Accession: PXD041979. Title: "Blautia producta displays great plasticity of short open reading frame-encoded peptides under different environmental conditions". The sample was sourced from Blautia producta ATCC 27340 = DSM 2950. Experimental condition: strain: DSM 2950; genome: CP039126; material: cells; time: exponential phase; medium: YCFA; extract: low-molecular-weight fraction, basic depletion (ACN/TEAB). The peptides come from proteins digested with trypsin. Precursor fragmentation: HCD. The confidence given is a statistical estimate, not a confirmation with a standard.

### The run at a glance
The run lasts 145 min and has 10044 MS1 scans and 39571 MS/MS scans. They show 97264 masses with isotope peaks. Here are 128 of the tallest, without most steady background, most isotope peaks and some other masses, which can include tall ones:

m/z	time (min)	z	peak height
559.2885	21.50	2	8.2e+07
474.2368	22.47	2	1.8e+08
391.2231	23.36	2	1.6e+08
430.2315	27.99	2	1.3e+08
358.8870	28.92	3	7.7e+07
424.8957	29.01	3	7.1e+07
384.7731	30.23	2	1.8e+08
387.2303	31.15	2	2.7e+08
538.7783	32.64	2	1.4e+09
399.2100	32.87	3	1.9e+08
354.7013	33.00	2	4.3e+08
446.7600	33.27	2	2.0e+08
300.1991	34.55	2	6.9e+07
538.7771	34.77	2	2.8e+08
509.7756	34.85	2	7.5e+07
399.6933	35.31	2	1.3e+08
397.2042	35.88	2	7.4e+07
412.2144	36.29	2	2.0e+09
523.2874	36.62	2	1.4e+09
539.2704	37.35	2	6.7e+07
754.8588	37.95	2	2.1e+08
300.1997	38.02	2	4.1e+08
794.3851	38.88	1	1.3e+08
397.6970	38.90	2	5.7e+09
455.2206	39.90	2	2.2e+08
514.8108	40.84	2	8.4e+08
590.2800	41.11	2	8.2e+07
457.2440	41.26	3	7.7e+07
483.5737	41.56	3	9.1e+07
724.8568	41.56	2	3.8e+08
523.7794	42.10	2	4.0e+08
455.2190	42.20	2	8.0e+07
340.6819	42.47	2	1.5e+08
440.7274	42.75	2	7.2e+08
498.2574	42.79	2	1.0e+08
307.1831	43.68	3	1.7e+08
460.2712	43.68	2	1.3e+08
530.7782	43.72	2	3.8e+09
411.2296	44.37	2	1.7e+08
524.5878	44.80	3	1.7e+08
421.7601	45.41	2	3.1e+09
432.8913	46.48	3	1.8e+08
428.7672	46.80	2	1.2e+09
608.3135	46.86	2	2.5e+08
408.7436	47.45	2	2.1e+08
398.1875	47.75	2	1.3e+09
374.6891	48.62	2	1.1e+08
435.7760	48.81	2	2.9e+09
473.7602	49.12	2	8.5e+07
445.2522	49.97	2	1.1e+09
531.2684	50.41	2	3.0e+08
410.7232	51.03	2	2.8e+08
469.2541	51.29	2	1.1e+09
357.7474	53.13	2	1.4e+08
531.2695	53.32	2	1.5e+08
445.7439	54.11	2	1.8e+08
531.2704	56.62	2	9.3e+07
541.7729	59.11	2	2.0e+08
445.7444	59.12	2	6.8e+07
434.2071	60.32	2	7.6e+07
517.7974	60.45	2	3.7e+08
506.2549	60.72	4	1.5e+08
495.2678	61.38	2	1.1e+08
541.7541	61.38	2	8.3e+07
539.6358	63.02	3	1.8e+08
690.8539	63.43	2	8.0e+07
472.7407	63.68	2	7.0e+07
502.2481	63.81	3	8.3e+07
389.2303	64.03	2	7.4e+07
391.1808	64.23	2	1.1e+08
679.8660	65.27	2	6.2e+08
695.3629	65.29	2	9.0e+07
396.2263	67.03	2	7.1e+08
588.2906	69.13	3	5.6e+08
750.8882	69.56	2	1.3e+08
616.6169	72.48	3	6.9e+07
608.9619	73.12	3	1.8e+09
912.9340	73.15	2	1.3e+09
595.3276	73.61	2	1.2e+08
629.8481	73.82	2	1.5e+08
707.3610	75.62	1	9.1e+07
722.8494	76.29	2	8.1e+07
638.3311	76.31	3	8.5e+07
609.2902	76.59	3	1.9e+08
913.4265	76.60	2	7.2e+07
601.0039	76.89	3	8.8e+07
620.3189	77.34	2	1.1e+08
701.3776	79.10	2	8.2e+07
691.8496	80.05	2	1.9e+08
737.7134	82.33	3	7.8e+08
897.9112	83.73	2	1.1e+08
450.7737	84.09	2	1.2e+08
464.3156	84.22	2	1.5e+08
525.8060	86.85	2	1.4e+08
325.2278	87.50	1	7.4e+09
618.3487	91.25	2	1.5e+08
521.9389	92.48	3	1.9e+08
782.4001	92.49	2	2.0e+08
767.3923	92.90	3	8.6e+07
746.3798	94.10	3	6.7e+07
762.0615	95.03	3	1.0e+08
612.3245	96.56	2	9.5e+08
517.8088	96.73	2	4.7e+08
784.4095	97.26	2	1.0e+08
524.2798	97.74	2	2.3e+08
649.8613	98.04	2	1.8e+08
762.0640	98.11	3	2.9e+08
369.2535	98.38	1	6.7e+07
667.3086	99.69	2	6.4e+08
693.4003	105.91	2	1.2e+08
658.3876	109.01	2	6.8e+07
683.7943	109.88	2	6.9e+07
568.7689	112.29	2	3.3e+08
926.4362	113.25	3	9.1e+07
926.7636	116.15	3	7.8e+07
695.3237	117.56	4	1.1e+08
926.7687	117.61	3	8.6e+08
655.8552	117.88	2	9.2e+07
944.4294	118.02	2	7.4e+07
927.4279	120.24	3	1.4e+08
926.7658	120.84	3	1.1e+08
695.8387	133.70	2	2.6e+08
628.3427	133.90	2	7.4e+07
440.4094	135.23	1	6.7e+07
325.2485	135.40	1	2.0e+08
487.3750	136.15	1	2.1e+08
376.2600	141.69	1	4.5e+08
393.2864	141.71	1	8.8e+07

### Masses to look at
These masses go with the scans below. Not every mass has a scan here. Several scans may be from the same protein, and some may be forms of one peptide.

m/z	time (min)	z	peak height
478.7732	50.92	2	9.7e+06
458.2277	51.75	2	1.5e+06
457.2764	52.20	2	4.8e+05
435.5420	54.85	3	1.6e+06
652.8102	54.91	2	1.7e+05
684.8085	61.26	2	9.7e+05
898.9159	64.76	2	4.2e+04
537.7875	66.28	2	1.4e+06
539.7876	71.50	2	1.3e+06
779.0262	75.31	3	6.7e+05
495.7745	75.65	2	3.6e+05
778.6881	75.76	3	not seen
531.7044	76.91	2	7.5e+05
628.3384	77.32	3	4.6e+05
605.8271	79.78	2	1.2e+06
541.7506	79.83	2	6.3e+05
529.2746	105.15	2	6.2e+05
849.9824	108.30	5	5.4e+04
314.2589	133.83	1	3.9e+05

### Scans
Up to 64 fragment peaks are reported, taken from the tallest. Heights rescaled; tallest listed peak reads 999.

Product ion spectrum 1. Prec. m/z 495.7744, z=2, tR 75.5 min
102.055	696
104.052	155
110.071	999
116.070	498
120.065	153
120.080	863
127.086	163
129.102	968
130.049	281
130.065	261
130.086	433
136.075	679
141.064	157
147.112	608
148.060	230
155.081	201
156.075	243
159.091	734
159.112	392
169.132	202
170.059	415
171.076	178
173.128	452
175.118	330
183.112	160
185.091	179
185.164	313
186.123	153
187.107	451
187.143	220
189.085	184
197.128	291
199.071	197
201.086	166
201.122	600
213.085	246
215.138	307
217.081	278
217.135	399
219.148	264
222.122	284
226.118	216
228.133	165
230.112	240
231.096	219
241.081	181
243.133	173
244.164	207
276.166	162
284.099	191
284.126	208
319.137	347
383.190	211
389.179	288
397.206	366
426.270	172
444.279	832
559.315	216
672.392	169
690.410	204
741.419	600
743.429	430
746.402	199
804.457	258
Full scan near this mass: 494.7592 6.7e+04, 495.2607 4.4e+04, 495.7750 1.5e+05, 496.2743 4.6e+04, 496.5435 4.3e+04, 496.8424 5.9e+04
Possible sequences:
1. WNFVPTVK | 80%
Source protein: V-type ATP synthase alpha chain (atpA, A0ABX6JBI9), if the peptide is right
Marked peaks:
- 120.080: Imm-F
- 129.102: y1-H2O
- 130.086: y1-NH3
- 147.112: y1
- 159.091: Imm-W
- 284.099: b2-NH3
- 426.270: y4-H2O
- 444.279: y4
- 690.410: y6
- 804.457: y7

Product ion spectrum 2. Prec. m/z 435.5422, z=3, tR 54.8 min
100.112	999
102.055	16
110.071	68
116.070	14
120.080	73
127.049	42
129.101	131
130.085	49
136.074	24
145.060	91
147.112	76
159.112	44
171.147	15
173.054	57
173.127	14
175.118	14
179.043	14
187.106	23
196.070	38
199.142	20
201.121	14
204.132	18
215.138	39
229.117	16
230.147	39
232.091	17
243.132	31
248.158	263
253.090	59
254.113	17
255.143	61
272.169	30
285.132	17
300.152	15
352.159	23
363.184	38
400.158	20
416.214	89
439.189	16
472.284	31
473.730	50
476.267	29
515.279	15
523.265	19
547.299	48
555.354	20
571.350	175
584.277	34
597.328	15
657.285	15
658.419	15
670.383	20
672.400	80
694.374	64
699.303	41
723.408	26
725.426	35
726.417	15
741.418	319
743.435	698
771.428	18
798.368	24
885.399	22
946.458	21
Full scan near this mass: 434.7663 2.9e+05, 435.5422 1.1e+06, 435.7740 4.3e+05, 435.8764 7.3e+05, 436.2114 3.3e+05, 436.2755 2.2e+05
Possible sequences:
1. DGSVDHFALDTK | 99%
Source protein: VOC family protein (GXM18_25860, A0ABX6JIF2)
Marked peaks:
- 110.071: Imm-H
- 116.070: y2-NH3(2+)
- 120.080: Imm-F
- 129.101: y1-H2O
- 130.085: y1-NH3
- 145.060: a2
- 147.112: y1
- 173.054: b2
- 230.147: y2-H2O
- 232.091: a3
- 248.158: y2
- 300.152: ALD internal
- 352.159: VDH internal
- 363.184: y3
- 400.158: DHF internal
- 416.214: y7(2+)
- 439.189: SVDH internal
- 473.730: y8(2+)
- 476.267: y4
- 523.265: y9(2+)
- 547.299: y5
- 694.374: y6
- 946.458: y8

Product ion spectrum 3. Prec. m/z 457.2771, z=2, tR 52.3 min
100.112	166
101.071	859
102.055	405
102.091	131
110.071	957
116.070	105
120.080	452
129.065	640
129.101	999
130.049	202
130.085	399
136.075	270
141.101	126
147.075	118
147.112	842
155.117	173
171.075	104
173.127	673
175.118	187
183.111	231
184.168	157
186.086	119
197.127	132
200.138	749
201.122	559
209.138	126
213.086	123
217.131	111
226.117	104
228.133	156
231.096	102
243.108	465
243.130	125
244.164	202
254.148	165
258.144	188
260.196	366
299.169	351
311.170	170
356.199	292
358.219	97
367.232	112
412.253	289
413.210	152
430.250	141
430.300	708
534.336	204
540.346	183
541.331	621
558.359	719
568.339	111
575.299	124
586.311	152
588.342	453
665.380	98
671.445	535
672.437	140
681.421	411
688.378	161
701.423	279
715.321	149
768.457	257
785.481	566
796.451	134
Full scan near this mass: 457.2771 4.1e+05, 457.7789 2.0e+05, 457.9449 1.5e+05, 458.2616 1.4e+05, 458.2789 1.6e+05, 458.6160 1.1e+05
Possible sequences:
1. GANIQGLIK | 99%
Source protein: V-type ATP synthase alpha chain (atpA, A0ABX6JBI9)
Marked peaks:
- 101.071: a2
- 129.065: b2
- 129.101: y1-H2O
- 130.085: y1-NH3
- 147.112: y1
- 243.108: b3
- 260.196: y2
- 299.169: ANI internal
- 412.253: IQGL internal
- 413.210: NIQG internal
- 430.300: y4
- 541.331: y5-NH3
- 558.359: y5
- 671.445: y6
- 768.457: y7-NH3
- 785.481: y7

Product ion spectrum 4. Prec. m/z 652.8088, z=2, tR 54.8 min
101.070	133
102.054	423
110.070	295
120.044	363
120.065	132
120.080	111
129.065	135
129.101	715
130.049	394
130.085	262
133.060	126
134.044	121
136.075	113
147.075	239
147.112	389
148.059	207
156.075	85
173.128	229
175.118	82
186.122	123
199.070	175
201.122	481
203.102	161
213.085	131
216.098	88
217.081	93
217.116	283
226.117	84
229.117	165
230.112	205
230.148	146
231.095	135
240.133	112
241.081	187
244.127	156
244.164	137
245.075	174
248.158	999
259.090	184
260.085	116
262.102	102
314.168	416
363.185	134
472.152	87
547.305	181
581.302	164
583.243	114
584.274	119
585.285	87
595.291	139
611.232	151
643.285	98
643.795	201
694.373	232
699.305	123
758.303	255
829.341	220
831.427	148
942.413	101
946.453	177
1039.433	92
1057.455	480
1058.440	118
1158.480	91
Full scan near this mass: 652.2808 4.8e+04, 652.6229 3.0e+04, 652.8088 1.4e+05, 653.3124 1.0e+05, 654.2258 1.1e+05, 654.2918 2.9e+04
Same neutral mass as scan 2, in a different charge state and at about the same time. The peaks in common include that scan's y1, y2, y3, y5, y6 and y8.
Possible sequences:
1. DGSVDHFALDTK | 99%
Source protein: VOC family protein (GXM18_25860, A0ABX6JIF2)
Marked peaks:
- 110.070: Imm-H
- 120.080: Imm-F
- 129.101: y1-H2O
- 130.085: y1-NH3
- 147.112: y1
- 226.117: GSV-H2O internal
- 230.148: y2-H2O
- 244.127: GSV internal
- 248.158: y2
- 260.085: b3
- 363.185: y3
- 547.305: y5
- 583.243: a6
- 595.291: y11(2+)
- 611.232: b6
- 643.795: p-H2O(2+)
- 694.373: y6
- 758.303: b7
- 829.341: b8
- 831.427: y7
- 946.453: y8
- 1039.433: b10-H2O
- 1057.455: b10

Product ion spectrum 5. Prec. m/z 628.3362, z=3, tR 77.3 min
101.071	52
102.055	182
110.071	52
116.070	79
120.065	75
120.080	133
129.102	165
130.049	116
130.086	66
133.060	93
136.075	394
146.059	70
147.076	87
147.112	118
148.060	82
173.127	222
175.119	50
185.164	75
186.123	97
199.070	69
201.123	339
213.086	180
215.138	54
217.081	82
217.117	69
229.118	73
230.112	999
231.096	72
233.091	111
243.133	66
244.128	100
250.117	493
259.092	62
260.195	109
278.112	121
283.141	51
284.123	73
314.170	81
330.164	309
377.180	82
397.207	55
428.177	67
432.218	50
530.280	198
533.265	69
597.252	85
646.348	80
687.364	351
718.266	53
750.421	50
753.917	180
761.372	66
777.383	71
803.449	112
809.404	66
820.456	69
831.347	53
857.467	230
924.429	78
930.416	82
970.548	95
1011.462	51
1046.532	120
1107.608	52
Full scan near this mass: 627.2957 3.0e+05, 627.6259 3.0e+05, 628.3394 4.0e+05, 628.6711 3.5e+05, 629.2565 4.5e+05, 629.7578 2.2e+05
Possible sequences:
1. NYVTGLQHIGIPTNDLK | 99%
Source protein: VOC family protein (GXM18_25860, A0ABX6JIF2)
Marked peaks:
- 101.071: Imm-Q
- 110.071: Imm-H
- 129.102: y1-H2O
- 130.086: y1-NH3
- 136.075: Imm-Y
- 147.112: y1
- 250.117: a2
- 260.195: y2
- 278.112: b2
- 377.180: b3
- 428.177: PTND internal
- 687.364: y6
- 753.917: y14(2+)
- 803.449: y15(2+)
- 857.467: y8
- 970.548: y9
- 1107.608: y10

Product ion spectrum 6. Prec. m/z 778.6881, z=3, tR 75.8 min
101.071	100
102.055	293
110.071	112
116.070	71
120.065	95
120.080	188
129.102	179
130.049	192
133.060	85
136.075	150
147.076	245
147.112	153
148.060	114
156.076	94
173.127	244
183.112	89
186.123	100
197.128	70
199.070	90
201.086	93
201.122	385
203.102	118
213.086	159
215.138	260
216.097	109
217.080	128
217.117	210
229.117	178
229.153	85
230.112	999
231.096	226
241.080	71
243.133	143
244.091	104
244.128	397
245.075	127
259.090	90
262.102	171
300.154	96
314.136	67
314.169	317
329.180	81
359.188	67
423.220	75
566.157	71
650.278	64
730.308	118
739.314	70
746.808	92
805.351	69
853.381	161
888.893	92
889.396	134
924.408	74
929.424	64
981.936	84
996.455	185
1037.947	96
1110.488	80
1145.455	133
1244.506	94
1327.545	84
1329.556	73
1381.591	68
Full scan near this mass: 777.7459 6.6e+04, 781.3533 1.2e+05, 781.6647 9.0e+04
Possible sequences:
1. LEQDAAPVQHVSEEDFDFEK isolated at M+1 | 95%
Source protein: ABC transporter permease (GXM18_26120, A0ABX6JEN3)
Marked peaks:
- 101.071: Imm-Q
- 102.055: Imm-E
- 110.071: Imm-H
- 120.080: Imm-F
- 129.102: y1-H2O
- 147.112: y1
- 215.138: a2
- 243.133: b2
- 423.220: y3
- 746.808: y12-NH3(2+)
- 853.381: y14(2+)
- 888.893: y15(2+)
- 889.396: b16-H2O(2+)
- 924.408: y16(2+)
- 981.936: y17(2+)
- 1110.488: y19(2+)
- 1145.455: y9
- 1244.506: y10
- 1381.591: y11

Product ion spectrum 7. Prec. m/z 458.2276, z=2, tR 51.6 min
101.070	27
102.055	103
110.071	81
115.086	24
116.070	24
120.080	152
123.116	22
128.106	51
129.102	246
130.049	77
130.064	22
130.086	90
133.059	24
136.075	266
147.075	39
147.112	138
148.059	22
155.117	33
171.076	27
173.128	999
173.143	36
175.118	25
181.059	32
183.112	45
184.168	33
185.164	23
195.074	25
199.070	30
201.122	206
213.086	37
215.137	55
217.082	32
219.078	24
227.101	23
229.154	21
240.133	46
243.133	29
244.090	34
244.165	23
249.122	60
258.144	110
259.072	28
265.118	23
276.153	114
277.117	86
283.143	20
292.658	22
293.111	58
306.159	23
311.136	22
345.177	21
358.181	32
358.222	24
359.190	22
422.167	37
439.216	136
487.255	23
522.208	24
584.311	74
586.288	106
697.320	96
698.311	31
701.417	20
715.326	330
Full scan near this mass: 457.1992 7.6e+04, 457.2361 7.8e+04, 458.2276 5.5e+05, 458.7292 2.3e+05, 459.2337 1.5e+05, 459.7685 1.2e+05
Possible sequences:
1. SLEFYEK | 98%
Source protein: VOC family protein (GXM18_25860, A0ABX6JIF2)
Marked peaks:
- 102.055: Imm-E
- 120.080: Imm-F
- 129.102: y1-H2O
- 130.086: y1-NH3
- 136.075: Imm-Y
- 147.112: y1
- 173.128: a2
- 183.112: b2-H2O
- 201.122: b2
- 215.137: LE-CO internal
- 243.133: LE internal
- 249.122: EF-CO internal
- 258.144: y2-H2O
- 265.118: YE-CO internal
- 276.153: y2
- 277.117: EF internal
- 283.143: FY-CO internal
- 293.111: YE internal
- 311.136: FY internal
- 439.216: y3
- 586.288: y4
- 697.320: y5-H2O
- 715.326: y5

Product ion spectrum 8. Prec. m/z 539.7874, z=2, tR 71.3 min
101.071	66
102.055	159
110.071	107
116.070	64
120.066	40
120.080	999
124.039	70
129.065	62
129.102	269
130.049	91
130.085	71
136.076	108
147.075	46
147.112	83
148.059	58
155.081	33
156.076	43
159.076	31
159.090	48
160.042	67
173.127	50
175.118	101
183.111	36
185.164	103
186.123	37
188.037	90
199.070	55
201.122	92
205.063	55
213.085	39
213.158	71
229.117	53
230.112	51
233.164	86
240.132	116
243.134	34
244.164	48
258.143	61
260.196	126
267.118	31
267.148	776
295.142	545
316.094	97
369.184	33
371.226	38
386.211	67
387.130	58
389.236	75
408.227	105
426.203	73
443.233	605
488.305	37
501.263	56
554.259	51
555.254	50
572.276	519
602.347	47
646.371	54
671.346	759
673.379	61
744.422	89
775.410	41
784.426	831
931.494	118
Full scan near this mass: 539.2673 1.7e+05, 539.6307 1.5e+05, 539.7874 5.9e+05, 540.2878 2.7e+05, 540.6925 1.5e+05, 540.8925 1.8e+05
Possible sequences:
1. FFIVEGPNR | 99%
Source protein: VOC family protein (GXM18_25860, A0ABX6JIF2)
Marked peaks:
- 102.055: Imm-E
- 120.080: Imm-F
- 155.081: GP internal
- 175.118: y1
- 185.164: IV-CO internal
- 201.122: VE-CO internal
- 213.158: IV internal
- 229.117: VE internal
- 267.148: a2
- 295.142: b2
- 369.184: y3-NH3
- 386.211: y3
- 408.227: b3
- 426.203: y4-NH3
- 443.233: y4
- 554.259: y5-H2O
- 555.254: y5-NH3
- 572.276: y5
- 671.346: y6
- 784.426: y7
- 931.494: y8

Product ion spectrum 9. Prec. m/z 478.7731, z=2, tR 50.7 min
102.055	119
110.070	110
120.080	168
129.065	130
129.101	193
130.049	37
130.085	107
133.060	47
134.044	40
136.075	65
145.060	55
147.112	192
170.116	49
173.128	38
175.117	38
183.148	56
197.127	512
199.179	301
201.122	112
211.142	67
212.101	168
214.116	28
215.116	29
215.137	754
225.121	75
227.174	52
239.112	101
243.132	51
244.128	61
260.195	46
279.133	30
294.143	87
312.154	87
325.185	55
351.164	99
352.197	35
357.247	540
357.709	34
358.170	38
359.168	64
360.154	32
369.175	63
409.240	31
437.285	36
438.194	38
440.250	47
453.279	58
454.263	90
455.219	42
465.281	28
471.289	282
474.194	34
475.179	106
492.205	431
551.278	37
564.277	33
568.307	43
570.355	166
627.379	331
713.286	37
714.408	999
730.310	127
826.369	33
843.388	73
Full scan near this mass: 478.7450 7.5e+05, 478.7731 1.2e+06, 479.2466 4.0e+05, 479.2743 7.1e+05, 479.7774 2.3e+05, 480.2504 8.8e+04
Possible sequences:
1. EISGVNPLK | 99%
Source protein: 4Fe-4S dicluster domain-containing protein (GXM18_18300, A0ABX6JB61)
Marked peaks:
- 102.055: a1
- 129.101: y1-H2O
- 130.085: y1-NH3
- 145.060: SG internal
- 147.112: y1
- 173.128: IS-CO internal
- 183.148: PL-CO internal
- 201.122: IS internal
- 211.142: PL internal
- 212.101: NP internal
- 214.116: VN internal
- 215.137: a2
- 225.121: b2-H2O
- 243.132: b2
- 244.128: SGV internal
- 260.195: y2
- 312.154: b3-H2O
- 325.185: NPL internal
- 357.247: y3
- 357.709: y7(2+)
- 358.170: SGVN internal
- 369.175: b4-H2O
- 453.279: y4-H2O
- 454.263: y4-NH3
- 471.289: y4
- 570.355: y5
- 627.379: y6
- 714.408: y7

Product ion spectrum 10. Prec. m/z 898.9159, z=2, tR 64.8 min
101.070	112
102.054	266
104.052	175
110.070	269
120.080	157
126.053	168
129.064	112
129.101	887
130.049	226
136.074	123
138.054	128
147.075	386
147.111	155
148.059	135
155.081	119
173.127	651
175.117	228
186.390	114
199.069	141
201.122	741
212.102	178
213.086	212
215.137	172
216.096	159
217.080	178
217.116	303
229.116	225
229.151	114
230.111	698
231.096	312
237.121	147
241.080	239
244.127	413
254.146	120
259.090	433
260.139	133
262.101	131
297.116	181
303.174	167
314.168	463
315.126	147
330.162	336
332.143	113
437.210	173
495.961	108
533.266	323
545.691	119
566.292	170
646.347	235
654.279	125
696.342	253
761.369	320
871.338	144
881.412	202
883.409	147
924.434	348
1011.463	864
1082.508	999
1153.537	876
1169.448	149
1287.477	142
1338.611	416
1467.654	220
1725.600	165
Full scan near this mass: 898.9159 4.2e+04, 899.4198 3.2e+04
Possible sequences:
1. SLEEGQAASYDLTEGAR | 75%
Marked peaks:
- 101.070: Imm-Q
- 102.054: Imm-E
- 136.074: Imm-Y
- 173.127: a2
- 175.117: y1
- 201.122: b2
- 212.102: AAS-H2O internal
- 230.111: AAS internal
- 297.116: EGQ-H2O internal
- 303.174: y3
- 315.126: EGQ internal
- 330.162: b3
- 533.266: y5
- 646.347: y6
- 761.369: y7
- 924.434: y8
- 1011.463: y9
- 1082.508: y10
- 1153.537: y11
- 1338.611: y13
- 1467.654: y14

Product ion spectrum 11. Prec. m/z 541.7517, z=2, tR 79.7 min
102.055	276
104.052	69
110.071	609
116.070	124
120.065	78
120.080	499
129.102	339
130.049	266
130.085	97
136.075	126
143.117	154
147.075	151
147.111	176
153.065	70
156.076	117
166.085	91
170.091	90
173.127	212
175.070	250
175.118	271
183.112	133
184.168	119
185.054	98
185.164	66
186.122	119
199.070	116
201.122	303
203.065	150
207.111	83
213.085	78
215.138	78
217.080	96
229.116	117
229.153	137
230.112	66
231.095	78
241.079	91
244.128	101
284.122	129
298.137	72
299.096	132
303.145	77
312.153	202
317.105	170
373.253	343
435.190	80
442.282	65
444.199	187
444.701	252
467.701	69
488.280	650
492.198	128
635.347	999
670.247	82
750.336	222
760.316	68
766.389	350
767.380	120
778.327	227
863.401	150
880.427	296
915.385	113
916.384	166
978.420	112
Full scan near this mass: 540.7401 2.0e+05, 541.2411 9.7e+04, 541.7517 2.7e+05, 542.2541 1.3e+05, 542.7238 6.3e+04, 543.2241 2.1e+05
Possible sequences:
1. DSNMFDVVR | 99%
Source protein: V-type ATP synthase alpha chain (atpA, A0ABX6JBI9)
Marked peaks:
- 104.052: Imm-M
- 120.080: Imm-F
- 175.070: a2
- 175.118: y1
- 185.054: b2-H2O
- 203.065: b2
- 299.096: b3-H2O
- 317.105: b3
- 373.253: y3
- 488.280: y4
- 635.347: y5
- 766.389: y6
- 863.401: y7-NH3
- 880.427: y7

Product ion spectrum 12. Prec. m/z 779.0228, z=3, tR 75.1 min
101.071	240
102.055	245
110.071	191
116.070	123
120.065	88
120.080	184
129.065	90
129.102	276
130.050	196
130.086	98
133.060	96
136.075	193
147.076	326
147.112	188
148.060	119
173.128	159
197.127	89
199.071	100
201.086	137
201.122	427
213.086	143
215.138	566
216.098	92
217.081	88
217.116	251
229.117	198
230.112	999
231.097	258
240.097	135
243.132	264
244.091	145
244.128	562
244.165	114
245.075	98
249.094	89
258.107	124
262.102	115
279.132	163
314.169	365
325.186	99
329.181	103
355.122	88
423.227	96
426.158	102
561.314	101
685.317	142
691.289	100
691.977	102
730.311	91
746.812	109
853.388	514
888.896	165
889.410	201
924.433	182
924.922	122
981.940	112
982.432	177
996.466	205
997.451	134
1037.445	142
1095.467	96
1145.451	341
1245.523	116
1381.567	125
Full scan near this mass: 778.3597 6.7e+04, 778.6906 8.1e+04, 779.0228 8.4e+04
Possible sequences:
1. LEQDAAPVQHVSEEDFDFEK isolated at M+2 | 90%
2. LEQ(+0.98)DAAPVQHVSEEDFDFEK isolated at M+1 | 5%
Deamidation and a 13C precursor both add about 1 Da.
Source protein: ABC transporter permease (GXM18_26120, A0ABX6JEN3)
Marked peaks for the first candidate:
- 101.071: Imm-Q
- 102.055: Imm-E
- 110.071: Imm-H
- 120.080: Imm-F
- 129.102: y1-H2O
- 130.086: y1-NH3
- 147.112: y1
- 215.138: a2
- 243.132: b2
- 258.107: DAA internal
- 325.186: PVQ internal
- 423.227: y3
- 561.314: PVQHV internal
- 685.317: y5
- 691.289: y11(2+)
- 746.812: y12-NH3(2+)
- 853.388: y14(2+)
- 888.896: y15(2+)
- 889.410: b16-H2O(2+)
- 924.433: y16(2+)
- 981.940: y17(2+)
- 1037.445: y18-NH3(2+)
- 1145.451: y9
- 1381.567: y11

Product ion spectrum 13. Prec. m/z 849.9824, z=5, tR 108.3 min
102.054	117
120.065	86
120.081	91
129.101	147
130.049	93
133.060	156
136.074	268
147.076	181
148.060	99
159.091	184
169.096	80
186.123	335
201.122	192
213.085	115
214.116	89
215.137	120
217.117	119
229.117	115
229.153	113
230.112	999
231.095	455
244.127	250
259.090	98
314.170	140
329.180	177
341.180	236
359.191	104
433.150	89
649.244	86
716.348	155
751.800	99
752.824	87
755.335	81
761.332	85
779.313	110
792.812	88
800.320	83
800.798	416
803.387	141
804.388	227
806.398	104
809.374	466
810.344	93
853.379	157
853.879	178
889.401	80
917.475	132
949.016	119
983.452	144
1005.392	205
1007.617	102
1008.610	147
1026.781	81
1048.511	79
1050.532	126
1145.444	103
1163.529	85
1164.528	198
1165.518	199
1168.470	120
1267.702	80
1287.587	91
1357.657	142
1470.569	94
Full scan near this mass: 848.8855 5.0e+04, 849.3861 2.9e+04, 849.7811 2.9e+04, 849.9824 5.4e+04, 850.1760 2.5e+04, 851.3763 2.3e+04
Possible sequences:
1. KSDDSDIDEYEDIEEKLEQDAAPVQHVSEEDFDFEK isolated at M+2 | 50%
2. KSDDSDIDEYEDIEEKLEQDAAPVQ(+0.98)HVSEEDFDFEK isolated at M+1 | 5%
Deamidation and a 13C precursor both add about 1 Da.
Source protein: ABC transporter permease (GXM18_26120, A0ABX6JEN3), if the peptide is right
Marked peaks for the first candidate:
- 102.054: Imm-E
- 120.081: Imm-F
- 129.101: y1-H2O
- 136.074: Imm-Y
- 755.335: y12(2+)
- 761.332: b7
- 853.379: y14(2+)
- 853.879: y14(2+) iso1
- 1005.392: b9
- 1145.444: y9
- 1168.470: b10

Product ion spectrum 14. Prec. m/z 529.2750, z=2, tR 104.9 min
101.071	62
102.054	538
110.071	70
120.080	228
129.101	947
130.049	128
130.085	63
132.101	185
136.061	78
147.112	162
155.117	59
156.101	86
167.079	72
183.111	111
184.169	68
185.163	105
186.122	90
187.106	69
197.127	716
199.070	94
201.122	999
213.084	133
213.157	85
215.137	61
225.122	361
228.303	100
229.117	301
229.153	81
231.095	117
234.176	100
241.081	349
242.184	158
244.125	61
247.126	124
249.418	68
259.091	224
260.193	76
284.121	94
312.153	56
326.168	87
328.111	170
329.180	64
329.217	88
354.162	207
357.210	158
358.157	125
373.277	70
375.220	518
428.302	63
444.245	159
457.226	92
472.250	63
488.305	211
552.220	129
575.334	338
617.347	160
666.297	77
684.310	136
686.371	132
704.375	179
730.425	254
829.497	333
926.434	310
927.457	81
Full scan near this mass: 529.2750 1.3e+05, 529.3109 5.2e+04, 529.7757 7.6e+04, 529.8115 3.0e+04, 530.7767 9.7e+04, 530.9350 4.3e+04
Possible sequences:
1. (-17.03)-QLEESLKDL | 99%
Source protein: ABC transporter permease (GXM18_26120, A0ABX6JEN3)
Marked peaks:
- 101.071: Imm-Q
- 102.054: Imm-E
- 132.101: y1
- 197.127: a2
- 225.122: b2
- 229.117: y2-H2O
- 247.126: y2
- 326.168: a3
- 329.217: SLK internal
- 354.162: b3
- 357.210: y3-H2O
- 375.220: y3
- 488.305: y4
- 552.220: b5-H2O
- 575.334: y5
- 666.297: b6-NH3
- 686.371: y6-H2O
- 704.375: y6
- 926.434: b8

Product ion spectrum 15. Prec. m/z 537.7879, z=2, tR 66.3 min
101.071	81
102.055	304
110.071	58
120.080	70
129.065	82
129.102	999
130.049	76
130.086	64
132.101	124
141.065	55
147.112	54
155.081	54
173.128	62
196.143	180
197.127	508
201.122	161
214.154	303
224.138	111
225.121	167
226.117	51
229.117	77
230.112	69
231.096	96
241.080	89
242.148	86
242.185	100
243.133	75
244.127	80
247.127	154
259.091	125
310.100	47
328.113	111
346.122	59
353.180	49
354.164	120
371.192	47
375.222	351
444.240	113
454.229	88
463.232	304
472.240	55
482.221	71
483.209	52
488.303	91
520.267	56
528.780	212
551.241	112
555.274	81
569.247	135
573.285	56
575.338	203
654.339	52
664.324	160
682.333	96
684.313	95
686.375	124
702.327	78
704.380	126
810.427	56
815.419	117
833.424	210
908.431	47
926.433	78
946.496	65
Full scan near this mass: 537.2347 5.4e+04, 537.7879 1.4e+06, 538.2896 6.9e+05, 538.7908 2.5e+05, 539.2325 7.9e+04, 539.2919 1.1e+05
Against scan 14, the neutral mass is about 17.03 Da heavier. Recurring here: scan 14's y1, y2, y3, y4, y5 and y6. Shifted by that mass: scan 14's b2 to 242.148, b3 to 371.192.
Possible sequences:
1. QLEESLKDL | 99%
Source protein: ABC transporter permease (GXM18_26120, A0ABX6JEN3)
Marked peaks:
- 101.071: a1
- 102.055: Imm-E
- 132.101: y1
- 173.128: SL-CO internal
- 201.122: SL internal
- 214.154: a2
- 224.138: b2-H2O
- 225.121: b2-NH3
- 229.117: y2-H2O
- 231.096: EE-CO internal
- 241.080: EE-H2O internal
- 242.148: b2
- 242.185: LK internal
- 243.133: LE internal
- 244.127: KD internal
- 247.127: y2
- 259.091: EE internal
- 328.113: EES-H2O internal
- 346.122: EES internal
- 353.180: b3-H2O
- 354.164: b3-NH3
- 371.192: b3
- 375.222: y3
- 444.240: SLKD internal
- 463.232: b8-H2O(2+)
- 472.240: b8(2+)
- 482.221: b4-H2O
- 483.209: b4-NH3
- 488.303: y4
- 528.780: p-H2O(2+)
- 569.247: b5-H2O
- 575.338: y5
- 682.333: b6-H2O
- 686.375: y6-H2O
- 704.380: y6
- 810.427: b7-H2O
- 815.419: y7-H2O
- 833.424: y7
- 926.433: b8-NH3
- 946.496: y8

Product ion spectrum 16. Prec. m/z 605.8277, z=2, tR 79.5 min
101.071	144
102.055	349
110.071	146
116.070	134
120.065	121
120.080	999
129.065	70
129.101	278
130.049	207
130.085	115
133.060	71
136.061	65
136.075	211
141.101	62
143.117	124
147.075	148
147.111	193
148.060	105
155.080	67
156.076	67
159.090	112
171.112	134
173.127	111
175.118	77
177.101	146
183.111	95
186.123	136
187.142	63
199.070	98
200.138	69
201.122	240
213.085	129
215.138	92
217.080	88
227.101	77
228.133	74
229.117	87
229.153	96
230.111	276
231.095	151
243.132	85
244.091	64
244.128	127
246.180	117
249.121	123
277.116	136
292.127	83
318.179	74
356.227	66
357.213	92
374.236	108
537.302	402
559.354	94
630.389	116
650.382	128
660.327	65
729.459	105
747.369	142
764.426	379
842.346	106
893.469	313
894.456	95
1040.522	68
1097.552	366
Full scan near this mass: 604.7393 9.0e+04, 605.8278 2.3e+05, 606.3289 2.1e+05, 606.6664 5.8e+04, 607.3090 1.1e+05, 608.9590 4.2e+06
Possible sequences:
1. LGFENIYQVK | 99%
Source protein: VOC family protein (GXM18_25860, A0ABX6JIF2)
Marked peaks:
- 101.071: Imm-Q
- 102.055: Imm-E
- 120.080: Imm-F
- 129.101: y1-H2O
- 130.085: y1-NH3
- 136.075: Imm-Y
- 143.117: a2
- 147.111: y1
- 171.112: b2
- 200.138: NI-CO internal
- 228.133: NI internal
- 229.153: y2-NH3
- 244.091: EN internal
- 246.180: y2
- 249.121: FE-CO internal
- 277.116: FE internal
- 292.127: YQ internal
- 318.179: b3
- 356.227: y3-H2O
- 357.213: y3-NH3
- 374.236: y3
- 537.302: y4
- 650.382: y5
- 764.426: y6
- 893.469: y7
- 1040.522: y8
- 1097.552: y9

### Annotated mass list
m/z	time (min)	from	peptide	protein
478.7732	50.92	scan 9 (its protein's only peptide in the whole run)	EISGVNPLK	4Fe-4S dicluster domain-containing protein (A0ABX6JB61) (rests on one peptide)
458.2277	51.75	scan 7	SLEFYEK	VOC family protein (A0ABX6JIF2)
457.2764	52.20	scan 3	GANIQGLIK	atpA
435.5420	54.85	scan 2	DGSVDHFALDTK	VOC family protein (A0ABX6JIF2)
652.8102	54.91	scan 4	DGSVDHFALDTK	VOC family protein (A0ABX6JIF2)
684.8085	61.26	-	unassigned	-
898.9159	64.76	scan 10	SLEEGQAASYDLTEGAR (uncertain)	-
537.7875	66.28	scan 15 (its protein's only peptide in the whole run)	QLEESLKDL	ABC transporter permease (A0ABX6JEN3) (rests on one peptide)
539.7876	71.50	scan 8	FFIVEGPNR	VOC family protein (A0ABX6JIF2)
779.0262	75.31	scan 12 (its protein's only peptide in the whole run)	LEQDAAPVQHVSEEDFDFEK isolated at M+2	ABC transporter permease (A0ABX6JEN3) (rests on one peptide)
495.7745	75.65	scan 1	WNFVPTVK (uncertain)	atpA, if the peptide is right
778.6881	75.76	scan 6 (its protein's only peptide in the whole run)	LEQDAAPVQHVSEEDFDFEK isolated at M+1	ABC transporter permease (A0ABX6JEN3) (rests on one peptide)
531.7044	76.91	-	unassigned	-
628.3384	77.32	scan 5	NYVTGLQHIGIPTNDLK	VOC family protein (A0ABX6JIF2)
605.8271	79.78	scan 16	LGFENIYQVK	VOC family protein (A0ABX6JIF2)
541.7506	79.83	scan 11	DSNMFDVVR	atpA
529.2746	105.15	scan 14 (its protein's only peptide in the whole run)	(-17.03)-QLEESLKDL	ABC transporter permease (A0ABX6JEN3) (rests on one peptide)
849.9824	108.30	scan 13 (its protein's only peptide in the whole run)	KSDDSDIDEYEDIEEKLEQDAAPVQHVSEEDFDFEK isolated at M+2 (uncertain)	ABC transporter permease (A0ABX6JEN3), if the peptide is right (rests on one peptide)
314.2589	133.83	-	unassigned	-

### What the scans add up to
- Scans 2, 4, 5, 7, 8 and 16: 5 peptides of VOC family protein (GXM18_25860, A0ABX6JIF2). These scans cover residues 4-20, 22-38, 66-77 and 110-118 of its 127 residues.
- Scans 3 and 11: 2 peptides of V-type ATP synthase alpha chain (atpA, A0ABX6JBI9). These scans cover residues 21-29 and 538-546 of its 588 residues. Scan 1 may belong here too.
- Scans 6, 12, 14 and 15: 2 peptides of ABC transporter permease (GXM18_26120, A0ABX6JEN3). These scans cover residues 325-353 of its 353 residues. Scan 13 may belong here too.